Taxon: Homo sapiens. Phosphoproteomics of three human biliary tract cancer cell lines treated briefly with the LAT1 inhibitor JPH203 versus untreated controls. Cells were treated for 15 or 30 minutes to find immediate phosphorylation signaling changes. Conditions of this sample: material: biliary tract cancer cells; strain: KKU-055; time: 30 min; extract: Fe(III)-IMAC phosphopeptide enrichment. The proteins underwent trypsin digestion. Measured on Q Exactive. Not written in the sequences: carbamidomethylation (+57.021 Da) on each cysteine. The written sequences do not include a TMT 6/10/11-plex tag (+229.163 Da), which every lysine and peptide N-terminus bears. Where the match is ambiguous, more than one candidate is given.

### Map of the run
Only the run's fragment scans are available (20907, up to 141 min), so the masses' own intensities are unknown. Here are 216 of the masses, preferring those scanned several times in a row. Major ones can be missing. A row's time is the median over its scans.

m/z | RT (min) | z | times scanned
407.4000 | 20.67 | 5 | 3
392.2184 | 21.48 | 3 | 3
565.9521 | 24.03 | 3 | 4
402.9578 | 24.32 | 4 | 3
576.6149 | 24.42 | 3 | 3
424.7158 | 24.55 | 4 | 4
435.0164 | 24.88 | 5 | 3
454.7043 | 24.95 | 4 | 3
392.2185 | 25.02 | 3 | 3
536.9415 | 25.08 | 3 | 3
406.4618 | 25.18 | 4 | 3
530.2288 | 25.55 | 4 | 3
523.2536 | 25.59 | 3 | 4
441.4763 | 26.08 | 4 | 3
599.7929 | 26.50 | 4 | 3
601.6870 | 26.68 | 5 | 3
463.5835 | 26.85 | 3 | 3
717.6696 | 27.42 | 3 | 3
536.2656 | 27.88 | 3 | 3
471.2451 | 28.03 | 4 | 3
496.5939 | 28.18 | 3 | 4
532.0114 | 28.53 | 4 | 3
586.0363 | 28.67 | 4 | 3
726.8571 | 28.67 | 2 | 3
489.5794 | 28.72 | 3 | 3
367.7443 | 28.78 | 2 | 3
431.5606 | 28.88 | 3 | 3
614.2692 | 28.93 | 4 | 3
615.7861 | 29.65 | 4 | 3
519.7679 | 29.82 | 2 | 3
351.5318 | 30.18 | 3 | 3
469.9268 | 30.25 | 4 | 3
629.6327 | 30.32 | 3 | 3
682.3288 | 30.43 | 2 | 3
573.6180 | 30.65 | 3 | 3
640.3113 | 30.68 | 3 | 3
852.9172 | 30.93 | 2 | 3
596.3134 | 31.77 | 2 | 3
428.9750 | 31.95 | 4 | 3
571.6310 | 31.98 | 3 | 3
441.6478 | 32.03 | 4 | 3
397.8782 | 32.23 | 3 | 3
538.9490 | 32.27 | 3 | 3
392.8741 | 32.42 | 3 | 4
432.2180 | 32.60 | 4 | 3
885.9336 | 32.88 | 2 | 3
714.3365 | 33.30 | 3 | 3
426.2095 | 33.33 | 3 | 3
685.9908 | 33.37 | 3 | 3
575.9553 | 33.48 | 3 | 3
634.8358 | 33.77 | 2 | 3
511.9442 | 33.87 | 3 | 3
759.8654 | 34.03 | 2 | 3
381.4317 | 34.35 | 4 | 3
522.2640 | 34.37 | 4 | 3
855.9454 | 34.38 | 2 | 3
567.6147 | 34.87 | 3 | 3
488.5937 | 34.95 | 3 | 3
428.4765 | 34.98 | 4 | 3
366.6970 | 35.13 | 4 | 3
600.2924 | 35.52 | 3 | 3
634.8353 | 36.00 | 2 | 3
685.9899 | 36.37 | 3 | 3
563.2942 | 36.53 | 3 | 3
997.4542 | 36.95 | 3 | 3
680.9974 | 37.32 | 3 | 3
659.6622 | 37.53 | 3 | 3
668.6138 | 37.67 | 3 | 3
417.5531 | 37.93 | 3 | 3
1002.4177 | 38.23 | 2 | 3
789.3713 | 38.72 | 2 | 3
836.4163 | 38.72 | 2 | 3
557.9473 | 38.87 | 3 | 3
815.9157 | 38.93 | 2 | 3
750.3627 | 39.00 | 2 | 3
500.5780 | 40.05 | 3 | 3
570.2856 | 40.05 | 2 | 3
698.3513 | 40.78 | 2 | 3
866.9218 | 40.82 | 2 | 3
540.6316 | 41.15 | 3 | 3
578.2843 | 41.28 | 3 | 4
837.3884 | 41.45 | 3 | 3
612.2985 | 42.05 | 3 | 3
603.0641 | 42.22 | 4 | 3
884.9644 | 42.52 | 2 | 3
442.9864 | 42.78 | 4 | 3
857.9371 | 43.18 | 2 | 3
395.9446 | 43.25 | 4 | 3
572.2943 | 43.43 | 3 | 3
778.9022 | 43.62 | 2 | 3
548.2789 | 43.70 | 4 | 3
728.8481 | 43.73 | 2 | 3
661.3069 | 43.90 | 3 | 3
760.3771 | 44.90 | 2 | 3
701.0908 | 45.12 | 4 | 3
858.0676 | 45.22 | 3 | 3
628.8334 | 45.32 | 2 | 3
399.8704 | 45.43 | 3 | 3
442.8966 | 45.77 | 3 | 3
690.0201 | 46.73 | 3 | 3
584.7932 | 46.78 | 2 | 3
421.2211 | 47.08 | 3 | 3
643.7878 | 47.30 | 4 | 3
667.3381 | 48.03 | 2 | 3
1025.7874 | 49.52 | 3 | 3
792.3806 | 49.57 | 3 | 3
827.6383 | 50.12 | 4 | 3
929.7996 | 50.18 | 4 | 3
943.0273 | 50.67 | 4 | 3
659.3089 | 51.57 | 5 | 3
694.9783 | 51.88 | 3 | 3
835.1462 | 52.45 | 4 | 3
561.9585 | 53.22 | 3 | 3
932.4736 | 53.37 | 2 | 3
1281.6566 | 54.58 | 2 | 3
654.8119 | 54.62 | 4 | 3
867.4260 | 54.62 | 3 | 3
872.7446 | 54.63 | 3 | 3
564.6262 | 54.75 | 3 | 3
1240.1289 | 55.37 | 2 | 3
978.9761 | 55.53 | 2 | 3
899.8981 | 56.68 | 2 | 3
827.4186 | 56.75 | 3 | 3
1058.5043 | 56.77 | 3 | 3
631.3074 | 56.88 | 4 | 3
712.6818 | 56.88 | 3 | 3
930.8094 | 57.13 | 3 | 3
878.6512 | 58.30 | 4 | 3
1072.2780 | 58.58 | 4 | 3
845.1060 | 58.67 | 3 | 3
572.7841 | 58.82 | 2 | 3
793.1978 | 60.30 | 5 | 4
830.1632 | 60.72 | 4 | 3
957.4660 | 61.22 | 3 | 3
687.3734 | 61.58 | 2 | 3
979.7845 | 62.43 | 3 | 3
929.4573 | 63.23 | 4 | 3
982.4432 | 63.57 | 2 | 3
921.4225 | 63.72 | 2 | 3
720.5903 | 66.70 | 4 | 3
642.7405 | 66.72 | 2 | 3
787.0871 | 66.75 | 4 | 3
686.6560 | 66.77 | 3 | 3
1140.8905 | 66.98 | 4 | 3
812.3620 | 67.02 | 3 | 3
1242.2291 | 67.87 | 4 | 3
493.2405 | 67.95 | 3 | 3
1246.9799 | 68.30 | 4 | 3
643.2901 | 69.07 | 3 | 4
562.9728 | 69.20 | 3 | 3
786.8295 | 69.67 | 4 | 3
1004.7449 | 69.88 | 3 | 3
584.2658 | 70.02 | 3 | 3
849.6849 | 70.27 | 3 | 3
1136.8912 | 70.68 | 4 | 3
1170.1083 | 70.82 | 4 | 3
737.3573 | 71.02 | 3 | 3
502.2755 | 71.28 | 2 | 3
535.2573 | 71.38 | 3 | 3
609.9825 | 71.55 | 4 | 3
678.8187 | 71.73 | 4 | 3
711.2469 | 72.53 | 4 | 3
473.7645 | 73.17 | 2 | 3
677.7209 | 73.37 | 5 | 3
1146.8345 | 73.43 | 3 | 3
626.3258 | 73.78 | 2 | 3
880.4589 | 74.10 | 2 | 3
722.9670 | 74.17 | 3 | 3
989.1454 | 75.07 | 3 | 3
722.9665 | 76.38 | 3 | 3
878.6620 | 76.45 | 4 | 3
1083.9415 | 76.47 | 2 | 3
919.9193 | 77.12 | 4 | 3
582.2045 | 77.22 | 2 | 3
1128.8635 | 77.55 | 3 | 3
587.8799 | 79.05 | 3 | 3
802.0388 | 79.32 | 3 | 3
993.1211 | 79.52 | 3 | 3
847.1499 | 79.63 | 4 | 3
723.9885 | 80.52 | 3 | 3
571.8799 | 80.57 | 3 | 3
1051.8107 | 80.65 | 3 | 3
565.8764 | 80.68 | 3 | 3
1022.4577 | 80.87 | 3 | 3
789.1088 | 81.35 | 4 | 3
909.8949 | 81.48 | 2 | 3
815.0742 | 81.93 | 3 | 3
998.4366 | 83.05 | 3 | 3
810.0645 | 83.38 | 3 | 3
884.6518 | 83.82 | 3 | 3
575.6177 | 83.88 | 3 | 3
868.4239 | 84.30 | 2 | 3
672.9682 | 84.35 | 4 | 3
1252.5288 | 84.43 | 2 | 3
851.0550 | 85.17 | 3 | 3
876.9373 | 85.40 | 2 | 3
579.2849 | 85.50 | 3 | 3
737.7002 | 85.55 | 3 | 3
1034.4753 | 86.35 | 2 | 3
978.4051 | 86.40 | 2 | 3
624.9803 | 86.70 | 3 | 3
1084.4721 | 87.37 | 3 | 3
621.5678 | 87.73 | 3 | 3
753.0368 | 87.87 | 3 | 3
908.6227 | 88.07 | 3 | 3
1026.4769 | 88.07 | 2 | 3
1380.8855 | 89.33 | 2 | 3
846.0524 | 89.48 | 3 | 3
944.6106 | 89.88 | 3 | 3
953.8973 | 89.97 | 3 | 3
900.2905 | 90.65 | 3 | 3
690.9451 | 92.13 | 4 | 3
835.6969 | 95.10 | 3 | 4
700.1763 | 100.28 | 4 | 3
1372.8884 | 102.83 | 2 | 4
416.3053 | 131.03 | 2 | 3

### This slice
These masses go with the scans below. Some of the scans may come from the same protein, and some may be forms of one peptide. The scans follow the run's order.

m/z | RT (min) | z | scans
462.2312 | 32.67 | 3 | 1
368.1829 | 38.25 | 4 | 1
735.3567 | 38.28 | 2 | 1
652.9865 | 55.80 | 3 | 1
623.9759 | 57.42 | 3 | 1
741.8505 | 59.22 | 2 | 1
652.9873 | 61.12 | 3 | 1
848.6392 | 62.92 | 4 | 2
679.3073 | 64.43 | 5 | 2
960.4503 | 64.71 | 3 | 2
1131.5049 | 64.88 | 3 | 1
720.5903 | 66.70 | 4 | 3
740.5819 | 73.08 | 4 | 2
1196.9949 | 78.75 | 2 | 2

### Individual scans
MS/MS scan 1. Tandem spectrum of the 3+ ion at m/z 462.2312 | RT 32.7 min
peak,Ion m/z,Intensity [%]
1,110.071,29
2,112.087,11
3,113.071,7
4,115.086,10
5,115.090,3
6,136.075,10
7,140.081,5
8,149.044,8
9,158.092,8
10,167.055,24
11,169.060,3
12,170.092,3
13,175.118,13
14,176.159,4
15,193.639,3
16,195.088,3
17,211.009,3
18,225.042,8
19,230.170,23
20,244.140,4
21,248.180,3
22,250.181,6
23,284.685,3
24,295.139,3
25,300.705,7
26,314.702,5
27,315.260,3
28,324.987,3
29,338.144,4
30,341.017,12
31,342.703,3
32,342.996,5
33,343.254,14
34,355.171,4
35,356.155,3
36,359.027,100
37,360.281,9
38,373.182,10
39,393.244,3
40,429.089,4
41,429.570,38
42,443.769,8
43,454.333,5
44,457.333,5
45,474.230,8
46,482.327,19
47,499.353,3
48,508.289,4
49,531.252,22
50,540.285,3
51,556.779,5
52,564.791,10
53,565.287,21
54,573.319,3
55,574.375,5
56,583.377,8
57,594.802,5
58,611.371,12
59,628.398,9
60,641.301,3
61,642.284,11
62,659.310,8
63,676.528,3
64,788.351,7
Candidates:
1. LREQGTES(ph)R	95%
Identified fragments: imm R-17 = 112.087, y(1)-17 = 158.092, y(1) = 175.118, intact tag = 230.170, y(2)-98 = 244.140, b(2)^2 = 250.181, b(3)^2 = 314.702, a(1) = 315.260, b(1) = 343.254, y(3)-98 = 373.182, precursor-98^3 = 429.570, y(4)-98 = 474.230, b(2)-17 = 482.327, b(2) = 499.353, y(5)-98 = 531.252, b(3)-17 = 611.371, b(3) = 628.398, y(6)-98 = 659.310, y(7)-98 = 788.351

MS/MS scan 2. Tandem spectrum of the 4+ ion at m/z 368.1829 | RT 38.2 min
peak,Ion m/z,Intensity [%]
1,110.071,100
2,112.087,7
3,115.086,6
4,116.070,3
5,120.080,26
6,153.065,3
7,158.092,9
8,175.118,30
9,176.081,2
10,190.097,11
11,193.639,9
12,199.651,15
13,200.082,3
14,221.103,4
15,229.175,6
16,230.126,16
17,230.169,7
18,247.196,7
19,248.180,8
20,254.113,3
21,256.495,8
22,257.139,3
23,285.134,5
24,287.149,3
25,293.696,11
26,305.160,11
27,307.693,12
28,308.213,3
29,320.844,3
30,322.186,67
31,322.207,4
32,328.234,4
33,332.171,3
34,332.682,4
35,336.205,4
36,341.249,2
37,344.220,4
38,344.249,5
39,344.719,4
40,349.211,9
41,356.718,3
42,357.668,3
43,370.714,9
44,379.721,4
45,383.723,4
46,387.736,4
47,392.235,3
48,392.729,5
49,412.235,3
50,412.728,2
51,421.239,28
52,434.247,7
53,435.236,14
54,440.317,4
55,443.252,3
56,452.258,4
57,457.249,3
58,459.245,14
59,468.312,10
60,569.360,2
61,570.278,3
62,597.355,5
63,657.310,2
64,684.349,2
Candidates:
1. RVET(ph)SEHFR	75%
2. RVETS(ph)EHFR	20%
Positional isomers that this scan does not fully resolve.
Identified fragments, assuming the first: imm H = 110.071, imm R-17 = 112.087, imm F = 120.080, y(1)-17 = 158.092, y(1) = 175.118, b(1)^2 = 193.639, y(3)^2 = 230.126, intact tag = 230.169, internal HF-28 = 257.139, internal HF = 285.134, y(2)-17 = 305.160, b(3)^2 = 307.693, y(2) = 322.186, b(4)-98^2 = 349.211, b(5)-98^2 = 392.729, b(6)-98^2 = 457.249, y(3) = 459.245, b(2)-17 = 468.312, y(4)-18 = 570.278, b(3)-17 = 597.355, y(5)-18 = 657.310

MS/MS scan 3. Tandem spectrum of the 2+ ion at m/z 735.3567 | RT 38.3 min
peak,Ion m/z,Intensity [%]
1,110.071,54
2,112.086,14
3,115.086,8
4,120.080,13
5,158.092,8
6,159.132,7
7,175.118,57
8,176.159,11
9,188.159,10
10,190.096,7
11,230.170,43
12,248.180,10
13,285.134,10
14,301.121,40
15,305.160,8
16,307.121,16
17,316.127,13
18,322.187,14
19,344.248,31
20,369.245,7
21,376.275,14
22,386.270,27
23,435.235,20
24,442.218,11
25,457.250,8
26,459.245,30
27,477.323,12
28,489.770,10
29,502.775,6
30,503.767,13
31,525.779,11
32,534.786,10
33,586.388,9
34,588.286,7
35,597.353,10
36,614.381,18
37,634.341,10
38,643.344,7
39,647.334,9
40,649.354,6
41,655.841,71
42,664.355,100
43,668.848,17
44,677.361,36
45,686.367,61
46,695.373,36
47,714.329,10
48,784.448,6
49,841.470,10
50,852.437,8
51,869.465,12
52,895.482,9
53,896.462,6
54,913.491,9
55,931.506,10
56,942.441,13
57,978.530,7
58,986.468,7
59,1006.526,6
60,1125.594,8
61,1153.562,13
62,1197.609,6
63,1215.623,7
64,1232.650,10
Candidates:
1. RVETS(ph)EHFR	80%
2. RVET(ph)SEHFR	15%
Positional isomers that this scan does not fully resolve.
Identified fragments, assuming the first: imm H = 110.071, imm R-17 = 112.086, imm F = 120.080, y(1)-17 = 158.092, y(1) = 175.118, intact tag = 230.170, y(2)-17 = 305.160, y(2) = 322.187, b(1) = 386.270, y(3)-17 = 442.218, b(6)-98^2 = 457.250, y(3) = 459.245, b(7)-98^2 = 525.779, a(3) = 586.388, y(4) = 588.286, b(3)-17 = 597.353, b(3) = 614.381, precursor-98^2 = 686.367, b(5)-98 = 784.448, b(6)-98 = 913.491, y(8)-98 = 986.468, b(8)-98 = 1197.609

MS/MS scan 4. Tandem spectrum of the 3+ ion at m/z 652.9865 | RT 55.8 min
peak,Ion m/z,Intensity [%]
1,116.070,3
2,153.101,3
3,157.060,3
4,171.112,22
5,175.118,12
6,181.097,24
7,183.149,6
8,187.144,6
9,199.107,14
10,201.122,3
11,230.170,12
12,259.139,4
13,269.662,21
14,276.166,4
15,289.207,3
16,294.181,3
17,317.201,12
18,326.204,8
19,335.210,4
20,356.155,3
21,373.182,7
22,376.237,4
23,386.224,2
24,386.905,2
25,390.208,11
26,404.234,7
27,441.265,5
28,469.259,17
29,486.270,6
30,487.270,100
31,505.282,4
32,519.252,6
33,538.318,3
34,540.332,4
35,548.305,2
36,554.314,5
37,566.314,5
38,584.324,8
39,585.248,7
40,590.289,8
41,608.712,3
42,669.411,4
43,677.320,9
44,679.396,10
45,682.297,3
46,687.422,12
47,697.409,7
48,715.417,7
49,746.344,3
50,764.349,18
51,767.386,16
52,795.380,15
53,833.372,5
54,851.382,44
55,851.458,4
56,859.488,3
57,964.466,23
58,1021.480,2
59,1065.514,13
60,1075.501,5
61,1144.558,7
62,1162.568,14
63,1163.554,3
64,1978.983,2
Candidates:
1. SST(ph)PLPTISSSAENTR	98%
Identified fragments: internal PT-28 = 171.112, y(1) = 175.118, internal PT-18 = 181.097, internal PT = 199.107, internal IS = 201.122, intact tag = 230.170, y(2)-17 = 259.139, y(2) = 276.166, a(1) = 289.207, b(1) = 317.201, y(3)-17 = 373.182, a(2) = 376.237, b(2)-18 = 386.224, y(3) = 390.208, b(2) = 404.234, b(3)-98 = 487.270, y(4) = 519.252, b(4)-98 = 584.324, b(3) = 585.248, y(5) = 590.289, y(6) = 677.320, b(4) = 682.297, b(5)-98 = 697.409, y(7)-18 = 746.344, y(7) = 764.349, a(5) = 767.386, b(5) = 795.380, y(8)-18 = 833.372, y(8) = 851.382, y(9) = 964.466, y(10) = 1065.514, y(11)-18 = 1144.558, y(11) = 1162.568

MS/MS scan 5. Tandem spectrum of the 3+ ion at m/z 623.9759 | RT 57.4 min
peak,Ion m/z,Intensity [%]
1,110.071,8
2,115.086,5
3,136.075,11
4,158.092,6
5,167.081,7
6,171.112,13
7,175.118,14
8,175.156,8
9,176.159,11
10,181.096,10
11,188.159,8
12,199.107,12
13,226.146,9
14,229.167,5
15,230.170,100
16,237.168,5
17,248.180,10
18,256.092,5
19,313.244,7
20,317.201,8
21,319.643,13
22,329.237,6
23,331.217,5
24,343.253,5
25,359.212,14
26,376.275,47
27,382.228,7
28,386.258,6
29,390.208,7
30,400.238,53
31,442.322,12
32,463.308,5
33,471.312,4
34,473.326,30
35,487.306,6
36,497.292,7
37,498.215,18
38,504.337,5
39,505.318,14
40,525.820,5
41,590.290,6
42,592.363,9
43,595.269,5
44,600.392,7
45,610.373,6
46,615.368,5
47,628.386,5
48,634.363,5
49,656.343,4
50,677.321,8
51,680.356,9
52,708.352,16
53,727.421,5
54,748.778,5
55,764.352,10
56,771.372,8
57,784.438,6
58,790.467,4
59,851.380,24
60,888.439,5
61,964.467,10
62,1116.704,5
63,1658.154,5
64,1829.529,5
Relative to scan 4, the neutral mass is about 87.03 Da lighter. The peaks in common include that scan's b(1), y(1), y(3), y(5), y(6), y(7), y(8) and y(9). Shifted by that mass: scan 4's b(3) to 498.215 (b(2) here), b(4) to 595.269 (b(3) here), b(5) to 708.352 (b(4) here).
Candidates:
1. ST(ph)PLPTISSSAENTR	98%
Identified fragments: y(1)-17 = 158.092, y(1) = 175.118, intact tag = 230.170, b(1) = 317.201, y(3) = 390.208, b(2)-98 = 400.238, b(3)-98 = 497.292, b(2) = 498.215, y(5) = 590.290, b(3) = 595.269, b(4)-98 = 610.373, y(6) = 677.321, a(4) = 680.356, b(4) = 708.352, y(7) = 764.352, y(8) = 851.380, b(6)-18 = 888.439, y(9) = 964.467

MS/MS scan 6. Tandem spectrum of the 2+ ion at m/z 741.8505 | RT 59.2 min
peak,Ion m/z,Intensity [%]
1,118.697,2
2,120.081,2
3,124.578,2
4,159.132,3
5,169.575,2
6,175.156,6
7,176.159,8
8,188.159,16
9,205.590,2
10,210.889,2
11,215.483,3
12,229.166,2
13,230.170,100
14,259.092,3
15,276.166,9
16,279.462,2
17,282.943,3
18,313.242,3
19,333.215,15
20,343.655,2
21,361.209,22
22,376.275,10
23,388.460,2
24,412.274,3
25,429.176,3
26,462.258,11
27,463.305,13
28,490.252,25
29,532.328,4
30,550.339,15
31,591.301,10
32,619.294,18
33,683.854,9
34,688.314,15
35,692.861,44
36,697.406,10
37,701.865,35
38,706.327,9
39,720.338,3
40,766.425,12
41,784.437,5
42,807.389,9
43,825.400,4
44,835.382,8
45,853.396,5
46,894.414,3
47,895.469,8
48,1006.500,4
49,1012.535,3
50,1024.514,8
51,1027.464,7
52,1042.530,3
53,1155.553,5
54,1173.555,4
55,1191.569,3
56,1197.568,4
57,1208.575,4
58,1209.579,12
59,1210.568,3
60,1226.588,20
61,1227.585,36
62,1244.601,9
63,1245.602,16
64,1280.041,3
Candidates:
1. MEES(ph)FSSK	90%
2. MEESFS(ph)SK	10%
Positional isomers that this scan does not fully resolve.
Identified fragments, assuming the first: imm F = 120.081, intact tag = 230.170, a(1) = 333.215, b(1) = 361.209, y(1) = 376.275, a(2) = 462.258, y(2) = 463.305, b(2) = 490.252, y(3)-18 = 532.328, y(3) = 550.339, a(3) = 591.301, b(3) = 619.294, b(4)-98 = 688.314, precursor-98^2 = 692.861, y(4) = 697.406, y(5)-98 = 766.425, b(5)-98 = 835.382, y(6)-98 = 895.469, y(7)-98 = 1024.514

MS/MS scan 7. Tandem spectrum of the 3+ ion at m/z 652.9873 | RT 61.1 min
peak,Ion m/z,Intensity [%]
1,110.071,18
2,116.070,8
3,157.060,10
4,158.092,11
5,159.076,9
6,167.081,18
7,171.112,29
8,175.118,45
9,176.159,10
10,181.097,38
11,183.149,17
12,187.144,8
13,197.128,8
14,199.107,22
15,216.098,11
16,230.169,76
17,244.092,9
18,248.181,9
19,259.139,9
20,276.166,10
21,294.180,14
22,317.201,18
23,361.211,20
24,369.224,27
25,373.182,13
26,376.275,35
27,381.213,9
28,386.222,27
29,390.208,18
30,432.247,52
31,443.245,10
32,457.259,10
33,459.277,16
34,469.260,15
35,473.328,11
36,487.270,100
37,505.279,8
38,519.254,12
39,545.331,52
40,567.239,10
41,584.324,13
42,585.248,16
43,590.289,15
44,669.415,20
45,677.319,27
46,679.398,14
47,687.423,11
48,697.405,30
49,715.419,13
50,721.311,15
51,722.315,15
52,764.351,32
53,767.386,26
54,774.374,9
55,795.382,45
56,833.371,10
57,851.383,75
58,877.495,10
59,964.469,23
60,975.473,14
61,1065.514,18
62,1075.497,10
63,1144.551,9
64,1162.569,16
The same precursor as scan 4, but 5 min later. A modification may sit on another residue here, which would move the fragments between the two sites. Recurring here: that scan's y(4), y(5), y(6), y(7), y(8), y(9), y(10) and y(11).
Candidates:
1. SS(ph)TPLPTISSSAENTR	65%
2. SST(ph)PLPTISSSAENTR	30%
Positional isomers that this scan does not fully resolve.
Identified fragments, assuming the first: y(1)-17 = 158.092, internal SA = 159.076, internal TP-28 = 171.112, y(1) = 175.118, internal TP-18 = 181.097, internal TP = 199.107, internal NT = 216.098, intact tag = 230.169, internal EN = 244.092, y(2)-17 = 259.139, y(2) = 276.166, b(1) = 317.201, y(3)-17 = 373.182, b(2)-98 = 386.222, y(3) = 390.208, b(3)-98 = 487.270, y(4) = 519.254, b(3)-18 = 567.239, b(4)-98 = 584.324, b(3) = 585.248, y(5) = 590.289, y(6) = 677.319, b(5)-98 = 697.405, y(7) = 764.351, a(5) = 767.386, b(5) = 795.382, y(8)-18 = 833.371, y(8) = 851.383, y(9) = 964.469, b(7)-18 = 975.473, y(10) = 1065.514, y(11)-18 = 1144.551, y(11) = 1162.569

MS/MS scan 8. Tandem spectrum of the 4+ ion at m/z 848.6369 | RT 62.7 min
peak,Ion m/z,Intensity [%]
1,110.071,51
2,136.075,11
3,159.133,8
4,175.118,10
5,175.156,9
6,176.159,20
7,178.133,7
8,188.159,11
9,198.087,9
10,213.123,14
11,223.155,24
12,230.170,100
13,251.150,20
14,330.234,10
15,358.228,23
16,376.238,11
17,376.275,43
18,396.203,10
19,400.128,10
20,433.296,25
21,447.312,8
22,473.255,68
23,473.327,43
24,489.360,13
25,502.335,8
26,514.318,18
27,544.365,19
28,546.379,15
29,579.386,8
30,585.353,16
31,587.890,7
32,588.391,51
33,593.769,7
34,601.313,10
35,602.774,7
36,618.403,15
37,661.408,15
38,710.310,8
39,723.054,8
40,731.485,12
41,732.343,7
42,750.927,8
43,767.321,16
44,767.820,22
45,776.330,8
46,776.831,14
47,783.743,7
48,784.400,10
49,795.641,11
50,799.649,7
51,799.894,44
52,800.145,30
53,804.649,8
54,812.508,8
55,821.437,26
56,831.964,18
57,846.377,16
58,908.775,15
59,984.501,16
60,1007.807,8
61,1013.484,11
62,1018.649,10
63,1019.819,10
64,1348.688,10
Candidates:
1. QN(deam)GS(ph)NDSDRY(ph)SDNEEDSKIELK	90%
Identified fragments: imm Y = 136.075, intact tag = 230.170, a(1) = 330.234, b(1) = 358.228, y(1) = 376.275, b(2) = 473.255, y(2) = 489.360, y(6)-18^2 = 579.386, y(6)^2 = 588.391, b(9)-98^2 = 593.769, y(3) = 618.403, y(4) = 731.485, y(10)^2 = 831.964

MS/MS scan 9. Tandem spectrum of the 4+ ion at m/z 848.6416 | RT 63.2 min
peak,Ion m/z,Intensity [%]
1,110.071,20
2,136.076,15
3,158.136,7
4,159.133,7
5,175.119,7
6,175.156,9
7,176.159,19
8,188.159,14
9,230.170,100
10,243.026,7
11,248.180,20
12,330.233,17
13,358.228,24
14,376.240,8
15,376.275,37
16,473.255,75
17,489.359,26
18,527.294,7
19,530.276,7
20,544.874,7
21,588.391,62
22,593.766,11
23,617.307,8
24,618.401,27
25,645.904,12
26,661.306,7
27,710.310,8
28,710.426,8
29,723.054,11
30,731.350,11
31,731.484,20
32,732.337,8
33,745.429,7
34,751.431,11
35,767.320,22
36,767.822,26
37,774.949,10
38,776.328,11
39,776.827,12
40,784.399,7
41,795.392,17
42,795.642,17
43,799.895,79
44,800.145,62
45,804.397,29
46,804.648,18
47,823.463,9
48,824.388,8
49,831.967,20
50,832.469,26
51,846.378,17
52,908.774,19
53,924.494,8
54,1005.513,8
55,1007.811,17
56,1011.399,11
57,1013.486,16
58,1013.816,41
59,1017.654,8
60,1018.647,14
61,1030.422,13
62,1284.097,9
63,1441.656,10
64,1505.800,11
The same precursor as scan 8. A modification may sit on another residue here, which would move the fragments between the two sites. Recurring here: that scan's b(1), b(2), y(1), y(2), y(3), y(4), y(6)^2 and y(10)^2.
Candidates:
1. QN(deam)GS(ph)NDS(ph)DRYSDNEEDSKIELK	90%
Identified fragments: imm Y = 136.076, intact tag = 230.170, a(1) = 330.233, b(1) = 358.228, y(1) = 376.275, b(2) = 473.255, y(2) = 489.359, b(3) = 530.276, y(5)^2 = 544.874, y(6)^2 = 588.391, y(3) = 618.401, y(7)^2 = 645.904, y(8)^2 = 710.426, y(4) = 731.484, y(9)^2 = 774.949, y(10)^2 = 831.967, y(10)^2 13C = 832.469

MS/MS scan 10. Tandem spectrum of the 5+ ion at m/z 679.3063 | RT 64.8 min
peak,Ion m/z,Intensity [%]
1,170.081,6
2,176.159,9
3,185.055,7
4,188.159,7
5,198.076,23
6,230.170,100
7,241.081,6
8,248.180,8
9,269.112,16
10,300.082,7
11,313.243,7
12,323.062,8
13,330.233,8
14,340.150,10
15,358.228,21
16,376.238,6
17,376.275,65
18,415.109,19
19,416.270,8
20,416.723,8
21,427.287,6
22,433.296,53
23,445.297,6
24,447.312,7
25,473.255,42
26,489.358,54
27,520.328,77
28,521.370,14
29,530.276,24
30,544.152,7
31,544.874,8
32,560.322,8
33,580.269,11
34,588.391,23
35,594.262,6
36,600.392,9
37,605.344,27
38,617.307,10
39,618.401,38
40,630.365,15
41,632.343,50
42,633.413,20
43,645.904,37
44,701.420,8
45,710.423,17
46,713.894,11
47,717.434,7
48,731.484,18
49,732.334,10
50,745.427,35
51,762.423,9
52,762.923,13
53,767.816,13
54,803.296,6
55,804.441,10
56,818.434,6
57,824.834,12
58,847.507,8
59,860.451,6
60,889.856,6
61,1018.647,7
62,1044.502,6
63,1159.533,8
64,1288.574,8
Candidates:
1. QN(deam)GS(ph)NDS(ph)DRYSDNEEDSKIELK isolated at M+1	90%
Identified fragments: intact tag = 230.170, a(1) = 330.233, b(1) = 358.228, y(1) = 376.275, b(2) = 473.255, y(2) = 489.358, b(3) = 530.276, y(5)^2 = 544.874, internal DSK = 560.322, y(6)^2 = 588.391, y(3)-18 = 600.392, y(3) = 618.401, y(7)^2 = 645.904, y(8)-18^2 = 701.420, y(8)^2 = 710.423, y(4) = 731.484

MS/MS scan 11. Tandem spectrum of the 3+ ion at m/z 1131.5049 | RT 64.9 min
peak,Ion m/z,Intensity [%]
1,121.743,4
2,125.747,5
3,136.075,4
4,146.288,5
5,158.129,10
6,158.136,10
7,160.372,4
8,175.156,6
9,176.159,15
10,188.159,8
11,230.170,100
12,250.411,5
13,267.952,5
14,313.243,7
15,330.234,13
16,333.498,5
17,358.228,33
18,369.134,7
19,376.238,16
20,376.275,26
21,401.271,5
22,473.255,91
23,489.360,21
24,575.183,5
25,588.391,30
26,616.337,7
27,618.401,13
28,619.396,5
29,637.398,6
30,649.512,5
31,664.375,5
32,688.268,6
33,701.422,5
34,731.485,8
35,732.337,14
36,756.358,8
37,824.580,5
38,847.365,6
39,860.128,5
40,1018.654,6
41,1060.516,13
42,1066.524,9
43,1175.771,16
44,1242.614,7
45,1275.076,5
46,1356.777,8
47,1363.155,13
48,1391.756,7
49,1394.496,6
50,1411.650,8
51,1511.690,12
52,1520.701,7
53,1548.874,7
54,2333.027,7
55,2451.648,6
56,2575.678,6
Candidates:
1. QN(deam)GSNDS(ph)DRY(ph)SDNEEDSKIELK isolated at M+1	90%
Identified fragments: imm Y = 136.075, intact tag = 230.170, a(1) = 330.234, b(1) = 358.228, y(1) = 376.275, b(2) = 473.255, y(2) = 489.360, y(6)^2 = 588.391, y(3) = 618.401, y(8)-18^2 = 701.422, y(4) = 731.485, y(6) = 1175.771, y(9) = 1548.874

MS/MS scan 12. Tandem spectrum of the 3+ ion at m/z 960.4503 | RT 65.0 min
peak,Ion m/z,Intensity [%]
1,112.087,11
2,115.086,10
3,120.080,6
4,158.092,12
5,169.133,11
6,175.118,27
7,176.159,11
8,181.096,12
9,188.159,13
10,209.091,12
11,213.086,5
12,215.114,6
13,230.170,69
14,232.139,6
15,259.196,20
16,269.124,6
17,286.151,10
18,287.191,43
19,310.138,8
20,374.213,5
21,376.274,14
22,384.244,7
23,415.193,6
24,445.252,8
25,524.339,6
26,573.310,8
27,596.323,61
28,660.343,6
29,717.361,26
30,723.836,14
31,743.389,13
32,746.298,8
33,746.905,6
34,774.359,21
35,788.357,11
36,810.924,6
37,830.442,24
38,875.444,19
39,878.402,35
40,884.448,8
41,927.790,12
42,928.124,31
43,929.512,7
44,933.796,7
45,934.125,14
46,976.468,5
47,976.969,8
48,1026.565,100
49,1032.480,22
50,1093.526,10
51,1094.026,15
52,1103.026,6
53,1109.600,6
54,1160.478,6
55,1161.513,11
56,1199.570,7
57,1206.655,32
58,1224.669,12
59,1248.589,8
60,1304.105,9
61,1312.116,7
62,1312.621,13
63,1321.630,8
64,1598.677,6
Candidates:
1. GPPDFSSDEEREPT(ph)PVLGSGAAAAGR	99%
Identified fragments: imm R-17 = 112.087, imm F = 120.080, y(1)-17 = 158.092, y(1) = 175.118, internal PD = 213.086, y(2)-17 = 215.114, intact tag = 230.170, y(2) = 232.139, a(1) = 259.196, y(3)-17 = 286.151, b(1) = 287.191, internal PPD = 310.138, y(4) = 374.213, b(2) = 384.244, internal EER = 415.193, y(5) = 445.252, y(7) = 573.310, b(4) = 596.323, y(8) = 660.343, y(9) = 717.361, b(11)^2 = 723.836, b(5) = 743.389, b(12)^2 = 788.357, y(17)-98^2 = 810.924, y(10) = 830.442, y(18)-98^2 = 875.444, b(14)-98^2 = 878.402, precursor-98^3 = 927.790, precursor-98^3 13C = 928.124, y(11) = 929.512, b(16)-98^2 = 976.468, b(16)-98^2 13C = 976.969, y(12) = 1026.565, b(8) = 1032.480, y(22)-98^2 = 1093.526, y(22)-98^2 13C = 1094.026, y(13)-98 = 1109.600, b(9) = 1161.513, y(24)-98^2 = 1199.570, y(14)-98 = 1206.655

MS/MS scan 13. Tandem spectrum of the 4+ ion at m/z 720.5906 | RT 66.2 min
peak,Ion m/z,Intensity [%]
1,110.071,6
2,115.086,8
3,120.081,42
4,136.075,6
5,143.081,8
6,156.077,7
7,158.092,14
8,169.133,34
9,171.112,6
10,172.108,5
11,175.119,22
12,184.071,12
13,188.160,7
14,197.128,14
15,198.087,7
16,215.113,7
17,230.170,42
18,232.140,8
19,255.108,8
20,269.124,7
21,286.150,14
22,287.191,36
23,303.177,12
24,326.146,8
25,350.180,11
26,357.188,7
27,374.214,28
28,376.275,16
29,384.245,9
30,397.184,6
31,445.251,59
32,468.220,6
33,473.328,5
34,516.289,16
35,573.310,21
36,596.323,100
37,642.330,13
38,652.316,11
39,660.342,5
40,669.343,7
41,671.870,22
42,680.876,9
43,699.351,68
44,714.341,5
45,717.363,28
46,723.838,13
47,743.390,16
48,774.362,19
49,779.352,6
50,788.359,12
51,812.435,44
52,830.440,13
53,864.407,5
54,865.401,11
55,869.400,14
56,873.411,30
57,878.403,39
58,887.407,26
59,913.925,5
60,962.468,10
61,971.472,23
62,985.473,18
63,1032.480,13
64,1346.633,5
The same neutral mass as scan 12, in a different charge state. A modification may sit on another residue here, which would move the fragments between the two sites. Recurring here: scan 12's b(8), b(11)^2, b(12)^2, y(1), y(2), y(4), y(5) and y(7).
Candidates:
1. GPPDFSSDEEREPTPVLGS(ph)GAAAAGR	95%
2. GPPDFSSDEEREPT(ph)PVLGSGAAAAGR	5%
Positional isomers that this scan does not fully resolve.
Identified fragments, assuming the first: internal AA-28 = 115.086, imm F = 120.081, internal AA = 143.081, y(1)-17 = 158.092, internal PV-28 = 169.133, internal LG = 171.112, y(1) = 175.119, internal PV = 197.128, y(2)-17 = 215.113, intact tag = 230.170, y(2) = 232.140, y(3)-17 = 286.150, b(1) = 287.191, y(3) = 303.177, y(9)-98^2 = 350.180, y(4)-17 = 357.188, y(4) = 374.214, b(2) = 384.245, y(5) = 445.251, y(6) = 516.289, y(7) = 573.310, b(4) = 596.323, y(8)-98 = 642.330, y(9)-98 = 699.351, b(11)^2 = 723.838, b(5) = 743.390, b(12)-18^2 = 779.352, b(12)^2 = 788.359, y(10)-98 = 812.435, b(14)-18^2 = 878.403, b(14)^2 = 887.407, b(16)^2 = 985.473, b(8) = 1032.480

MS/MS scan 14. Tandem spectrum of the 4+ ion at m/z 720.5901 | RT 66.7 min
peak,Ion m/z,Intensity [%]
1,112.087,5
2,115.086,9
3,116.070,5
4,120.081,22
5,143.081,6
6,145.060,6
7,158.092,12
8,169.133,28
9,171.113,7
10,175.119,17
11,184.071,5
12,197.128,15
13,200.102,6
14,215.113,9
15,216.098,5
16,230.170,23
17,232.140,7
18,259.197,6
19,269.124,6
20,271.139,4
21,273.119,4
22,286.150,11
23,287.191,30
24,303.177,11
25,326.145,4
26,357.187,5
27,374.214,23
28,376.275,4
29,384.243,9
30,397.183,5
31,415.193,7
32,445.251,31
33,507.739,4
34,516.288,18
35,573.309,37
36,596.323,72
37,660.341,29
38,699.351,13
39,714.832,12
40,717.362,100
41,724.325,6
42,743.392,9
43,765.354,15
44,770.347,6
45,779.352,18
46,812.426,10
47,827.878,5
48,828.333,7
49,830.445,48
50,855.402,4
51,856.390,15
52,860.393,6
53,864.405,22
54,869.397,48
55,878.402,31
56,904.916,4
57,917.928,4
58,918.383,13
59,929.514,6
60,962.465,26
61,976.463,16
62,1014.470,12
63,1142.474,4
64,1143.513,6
Same precursor as scan 13. A modification may sit on another residue here, which would move the fragments between the two sites. Shared peaks include scan 13's b(5), y(1), y(2), y(3), y(4), y(5), y(6) and y(7).
Candidates:
1. GPPDFS(ph)SDEEREPTPVLGSGAAAAGR	90%
2. GPPDFSS(ph)DEEREPTPVLGSGAAAAGR	10%
Positional isomers that this scan does not fully resolve.
Identified fragments, assuming the first: imm R-17 = 112.087, internal AA-28 = 115.086, imm F = 120.081, internal AA = 143.081, internal GS = 145.060, y(1)-17 = 158.092, internal PV-28 = 169.133, internal LG = 171.113, y(1) = 175.119, internal PV = 197.128, internal GAA = 200.102, y(2)-17 = 215.113, internal SGA = 216.098, intact tag = 230.170, y(2) = 232.140, a(1) = 259.197, internal GAAA = 271.139, internal GSGA = 273.119, y(3)-17 = 286.150, b(1) = 287.191, y(3) = 303.177, y(4)-17 = 357.187, y(4) = 374.214, b(2) = 384.243, internal EER-18 = 397.183, internal EER = 415.193, y(5) = 445.251, y(6) = 516.288, y(7) = 573.309, b(4) = 596.323, y(8) = 660.341, y(9)-18 = 699.351, b(11)-98^2 = 714.832, y(9) = 717.362, b(5) = 743.392, b(12)-98^2 = 779.352, b(13)-98^2 = 827.878, y(10) = 830.445, b(14)-98^2 = 878.402, b(14)-18^2 = 918.383, y(11) = 929.514, b(16)-98^2 = 976.463, b(8)-98 = 1014.470, b(9)-98 = 1143.513

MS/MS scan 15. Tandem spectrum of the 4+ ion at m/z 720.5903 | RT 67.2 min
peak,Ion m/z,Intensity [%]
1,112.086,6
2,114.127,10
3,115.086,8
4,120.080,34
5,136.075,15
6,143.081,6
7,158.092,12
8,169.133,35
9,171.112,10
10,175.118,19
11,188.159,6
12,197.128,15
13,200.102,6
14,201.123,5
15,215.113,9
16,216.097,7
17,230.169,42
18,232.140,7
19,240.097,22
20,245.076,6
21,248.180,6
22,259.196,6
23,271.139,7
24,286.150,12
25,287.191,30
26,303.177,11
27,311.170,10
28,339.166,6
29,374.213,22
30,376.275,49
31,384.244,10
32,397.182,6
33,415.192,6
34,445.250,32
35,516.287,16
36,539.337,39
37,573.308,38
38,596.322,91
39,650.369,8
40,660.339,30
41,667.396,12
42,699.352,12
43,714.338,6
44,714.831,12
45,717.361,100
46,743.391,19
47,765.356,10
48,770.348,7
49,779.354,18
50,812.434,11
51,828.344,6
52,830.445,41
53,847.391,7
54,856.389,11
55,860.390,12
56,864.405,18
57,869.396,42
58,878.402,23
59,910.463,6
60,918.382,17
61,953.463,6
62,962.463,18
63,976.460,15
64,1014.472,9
The same precursor as scan 14. The peaks in common include that scan's y(3), y(4), y(5), y(6), y(7), y(8), y(9) and y(10).
Candidates:
1. GPPDFS(ph)SDEEREPTPVLGSGAAAAGR	80%
2. GPPDFSS(ph)DEEREPTPVLGSGAAAAGR	15%
Positional isomers that this scan does not fully resolve.
Identified fragments, assuming the first: imm R-17 = 112.086, internal AA-28 = 115.086, imm F = 120.080, internal AA = 143.081, y(1)-17 = 158.092, internal PV-28 = 169.133, internal LG = 171.112, y(1) = 175.118, internal PV = 197.128, internal GAA = 200.102, y(2)-17 = 215.113, internal SGA = 216.097, intact tag = 230.169, y(2) = 232.140, internal DE = 245.076, a(1) = 259.196, internal GAAA = 271.139, y(3)-17 = 286.150, b(1) = 287.191, y(3) = 303.177, y(4) = 374.213, b(2) = 384.244, internal EER-18 = 397.182, internal EER = 415.192, y(5) = 445.250, y(6) = 516.287, y(7) = 573.308, b(4) = 596.322, y(8) = 660.339, y(9)-18 = 699.352, b(11)-98^2 = 714.831, y(9) = 717.361, b(5) = 743.391, b(12)-98^2 = 779.354, y(10)-18 = 812.434, b(12)^2 = 828.344, y(10) = 830.445, b(14)-98^2 = 878.402, b(14)-18^2 = 918.382, b(16)-98^2 = 976.460, b(8)-98 = 1014.472

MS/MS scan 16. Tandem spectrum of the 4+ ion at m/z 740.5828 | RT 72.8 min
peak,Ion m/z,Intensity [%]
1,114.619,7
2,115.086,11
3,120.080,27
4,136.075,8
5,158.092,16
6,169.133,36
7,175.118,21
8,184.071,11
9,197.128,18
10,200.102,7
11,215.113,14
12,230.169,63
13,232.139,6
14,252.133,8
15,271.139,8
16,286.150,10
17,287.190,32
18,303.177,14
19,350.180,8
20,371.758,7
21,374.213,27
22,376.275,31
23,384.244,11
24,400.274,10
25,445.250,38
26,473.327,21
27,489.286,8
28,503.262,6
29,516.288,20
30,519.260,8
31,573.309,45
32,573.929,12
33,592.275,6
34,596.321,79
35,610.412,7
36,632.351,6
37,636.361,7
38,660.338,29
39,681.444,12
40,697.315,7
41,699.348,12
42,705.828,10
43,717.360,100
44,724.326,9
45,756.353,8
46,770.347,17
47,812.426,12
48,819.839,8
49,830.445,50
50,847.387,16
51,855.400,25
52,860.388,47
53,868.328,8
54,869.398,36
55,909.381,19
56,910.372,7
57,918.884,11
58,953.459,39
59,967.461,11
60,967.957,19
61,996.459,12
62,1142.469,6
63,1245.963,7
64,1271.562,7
Against scan 13, the neutral mass is about 79.97 Da heavier. Shared peaks include scan 13's b(4), y(1), y(2), y(3), y(4), y(5), y(6) and y(7).
Candidates:
1. GPPDFS(ph)SDEEREPT(ph)PVLGSGAAAAGR	50%
2. GPPDFS(ph)S(ph)DEEREPTPVLGSGAAAAGR	35%
3. GPPDFSS(ph)DEEREPT(ph)PVLGSGAAAAGR	15%
Positional isomers that this scan does not fully resolve.
Identified fragments, assuming the first: imm F = 120.080, y(1)-17 = 158.092, internal PV-28 = 169.133, y(1) = 175.118, internal PV = 197.128, internal GAA = 200.102, y(2)-17 = 215.113, intact tag = 230.169, y(2) = 232.139, internal GAAA = 271.139, y(3)-17 = 286.150, b(1) = 287.190, y(3) = 303.177, y(9)-18^2 = 350.180, y(4) = 374.213, b(2) = 384.244, y(5) = 445.250, y(6) = 516.288, y(7) = 573.309, b(4) = 596.321, y(8) = 660.338, y(9)-18 = 699.348, y(9) = 717.360, y(10) = 830.445

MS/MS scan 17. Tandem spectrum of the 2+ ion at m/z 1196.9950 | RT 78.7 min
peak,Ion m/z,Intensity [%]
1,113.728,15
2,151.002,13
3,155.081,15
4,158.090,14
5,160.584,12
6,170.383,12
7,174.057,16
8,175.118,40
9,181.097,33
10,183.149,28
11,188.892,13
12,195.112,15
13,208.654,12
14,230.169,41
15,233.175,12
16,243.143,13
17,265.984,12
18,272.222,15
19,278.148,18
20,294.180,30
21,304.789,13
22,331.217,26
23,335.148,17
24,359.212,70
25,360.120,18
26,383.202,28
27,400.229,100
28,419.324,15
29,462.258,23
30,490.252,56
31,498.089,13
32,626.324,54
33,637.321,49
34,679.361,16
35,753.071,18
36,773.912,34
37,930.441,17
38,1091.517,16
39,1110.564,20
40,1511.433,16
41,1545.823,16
Candidates:
1. EMFPYEAST(ph)PTGISAS(ph)CR	20%
2. EMFPY(ph)EASTPTGISAS(ph)CR	15%
3. EMFPYEAST(ph)PTGIS(ph)ASCR	10%
4. EMFPYEAS(ph)TPTGISAS(ph)CR	10%
Positional isomers that this scan does not fully resolve.
Identified fragments, assuming the first: y(1)-17 = 158.090, y(1) = 175.118, intact tag = 230.169, a(1) = 331.217, y(2) = 335.148, b(1) = 359.212, a(2) = 462.258, b(2) = 490.252, b(3) = 637.321, y(9)-98 = 930.441

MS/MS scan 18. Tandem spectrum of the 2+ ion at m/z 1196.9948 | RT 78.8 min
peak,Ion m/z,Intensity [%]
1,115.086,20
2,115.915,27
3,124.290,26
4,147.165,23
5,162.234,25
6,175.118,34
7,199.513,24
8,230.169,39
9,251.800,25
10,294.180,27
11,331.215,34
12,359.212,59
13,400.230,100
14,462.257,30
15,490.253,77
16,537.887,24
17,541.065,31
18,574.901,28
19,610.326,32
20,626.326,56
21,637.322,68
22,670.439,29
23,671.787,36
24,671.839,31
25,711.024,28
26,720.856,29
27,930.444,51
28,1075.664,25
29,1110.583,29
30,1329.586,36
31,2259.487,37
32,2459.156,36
Candidates:
1. EMFPYEAST(ph)PTGIS(ph)ASCR	15%
2. EMFPYEAST(ph)PTGISAS(ph)CR	15%
3. EMFPY(ph)EASTPTGIS(ph)ASCR	10%
4. EMFPY(ph)EASTPTGISAS(ph)CR	10%
Positional isomers that this scan does not fully resolve.
Identified fragments, assuming the first: y(1) = 175.118, intact tag = 230.169, a(1) = 331.215, b(1) = 359.212, a(2) = 462.257, b(2) = 490.253, b(3) = 637.322, y(9)-98 = 930.444

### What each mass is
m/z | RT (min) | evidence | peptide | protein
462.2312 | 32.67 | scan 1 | LREQGTES(ph)R | TMPO
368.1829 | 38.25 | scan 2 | RVET(ph)SEHFR (site uncertain) | TMPO
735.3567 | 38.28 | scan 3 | RVETS(ph)EHFR (site uncertain) | TMPO
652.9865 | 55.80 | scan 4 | SST(ph)PLPTISSSAENTR | TMPO
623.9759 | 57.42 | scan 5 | ST(ph)PLPTISSSAENTR | TMPO
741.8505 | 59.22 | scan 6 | MEES(ph)FSSK (site uncertain) | TMPO
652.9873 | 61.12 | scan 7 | SS(ph)TPLPTISSSAENTR (site uncertain) | TMPO
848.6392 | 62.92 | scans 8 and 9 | QN(deam)GS(ph)NDS(ph)DRYSDNEEDSKIELK | TMPO
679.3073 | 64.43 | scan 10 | QN(deam)GS(ph)NDS(ph)DRYSDNEEDSKIELK isolated at M+1 | TMPO
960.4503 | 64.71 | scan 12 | GPPDFSSDEEREPT(ph)PVLGSGAAAAGR | TMPO
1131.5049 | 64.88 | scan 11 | QN(deam)GSNDS(ph)DRY(ph)SDNEEDSKIELK isolated at M+1 | TMPO
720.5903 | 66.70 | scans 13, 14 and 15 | GPPDFSSDEEREPTPVLGS(ph)GAAAAGR (site uncertain) | TMPO
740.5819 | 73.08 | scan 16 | GPPDFS(ph)SDEEREPT(ph)PVLGSGAAAAGR (site uncertain) | TMPO
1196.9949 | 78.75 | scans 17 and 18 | EMFPYEAST(ph)PTGISAS(ph)CR (only a guess) | TMPO, if the peptide is right

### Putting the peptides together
- Scans 1, 2, 3, 4, 5, 6, 7, 8, 9, 10, 11, 12, 13, 14, 15 and 16: 7 peptides of Lamina-associated polypeptide 2, isoforms beta/gamma (TMPO, P42167). These scans cover residues 61-86, 149-195, 261-269 and 382-389 of its 454 residues. Scans 17 and 18 may belong here too.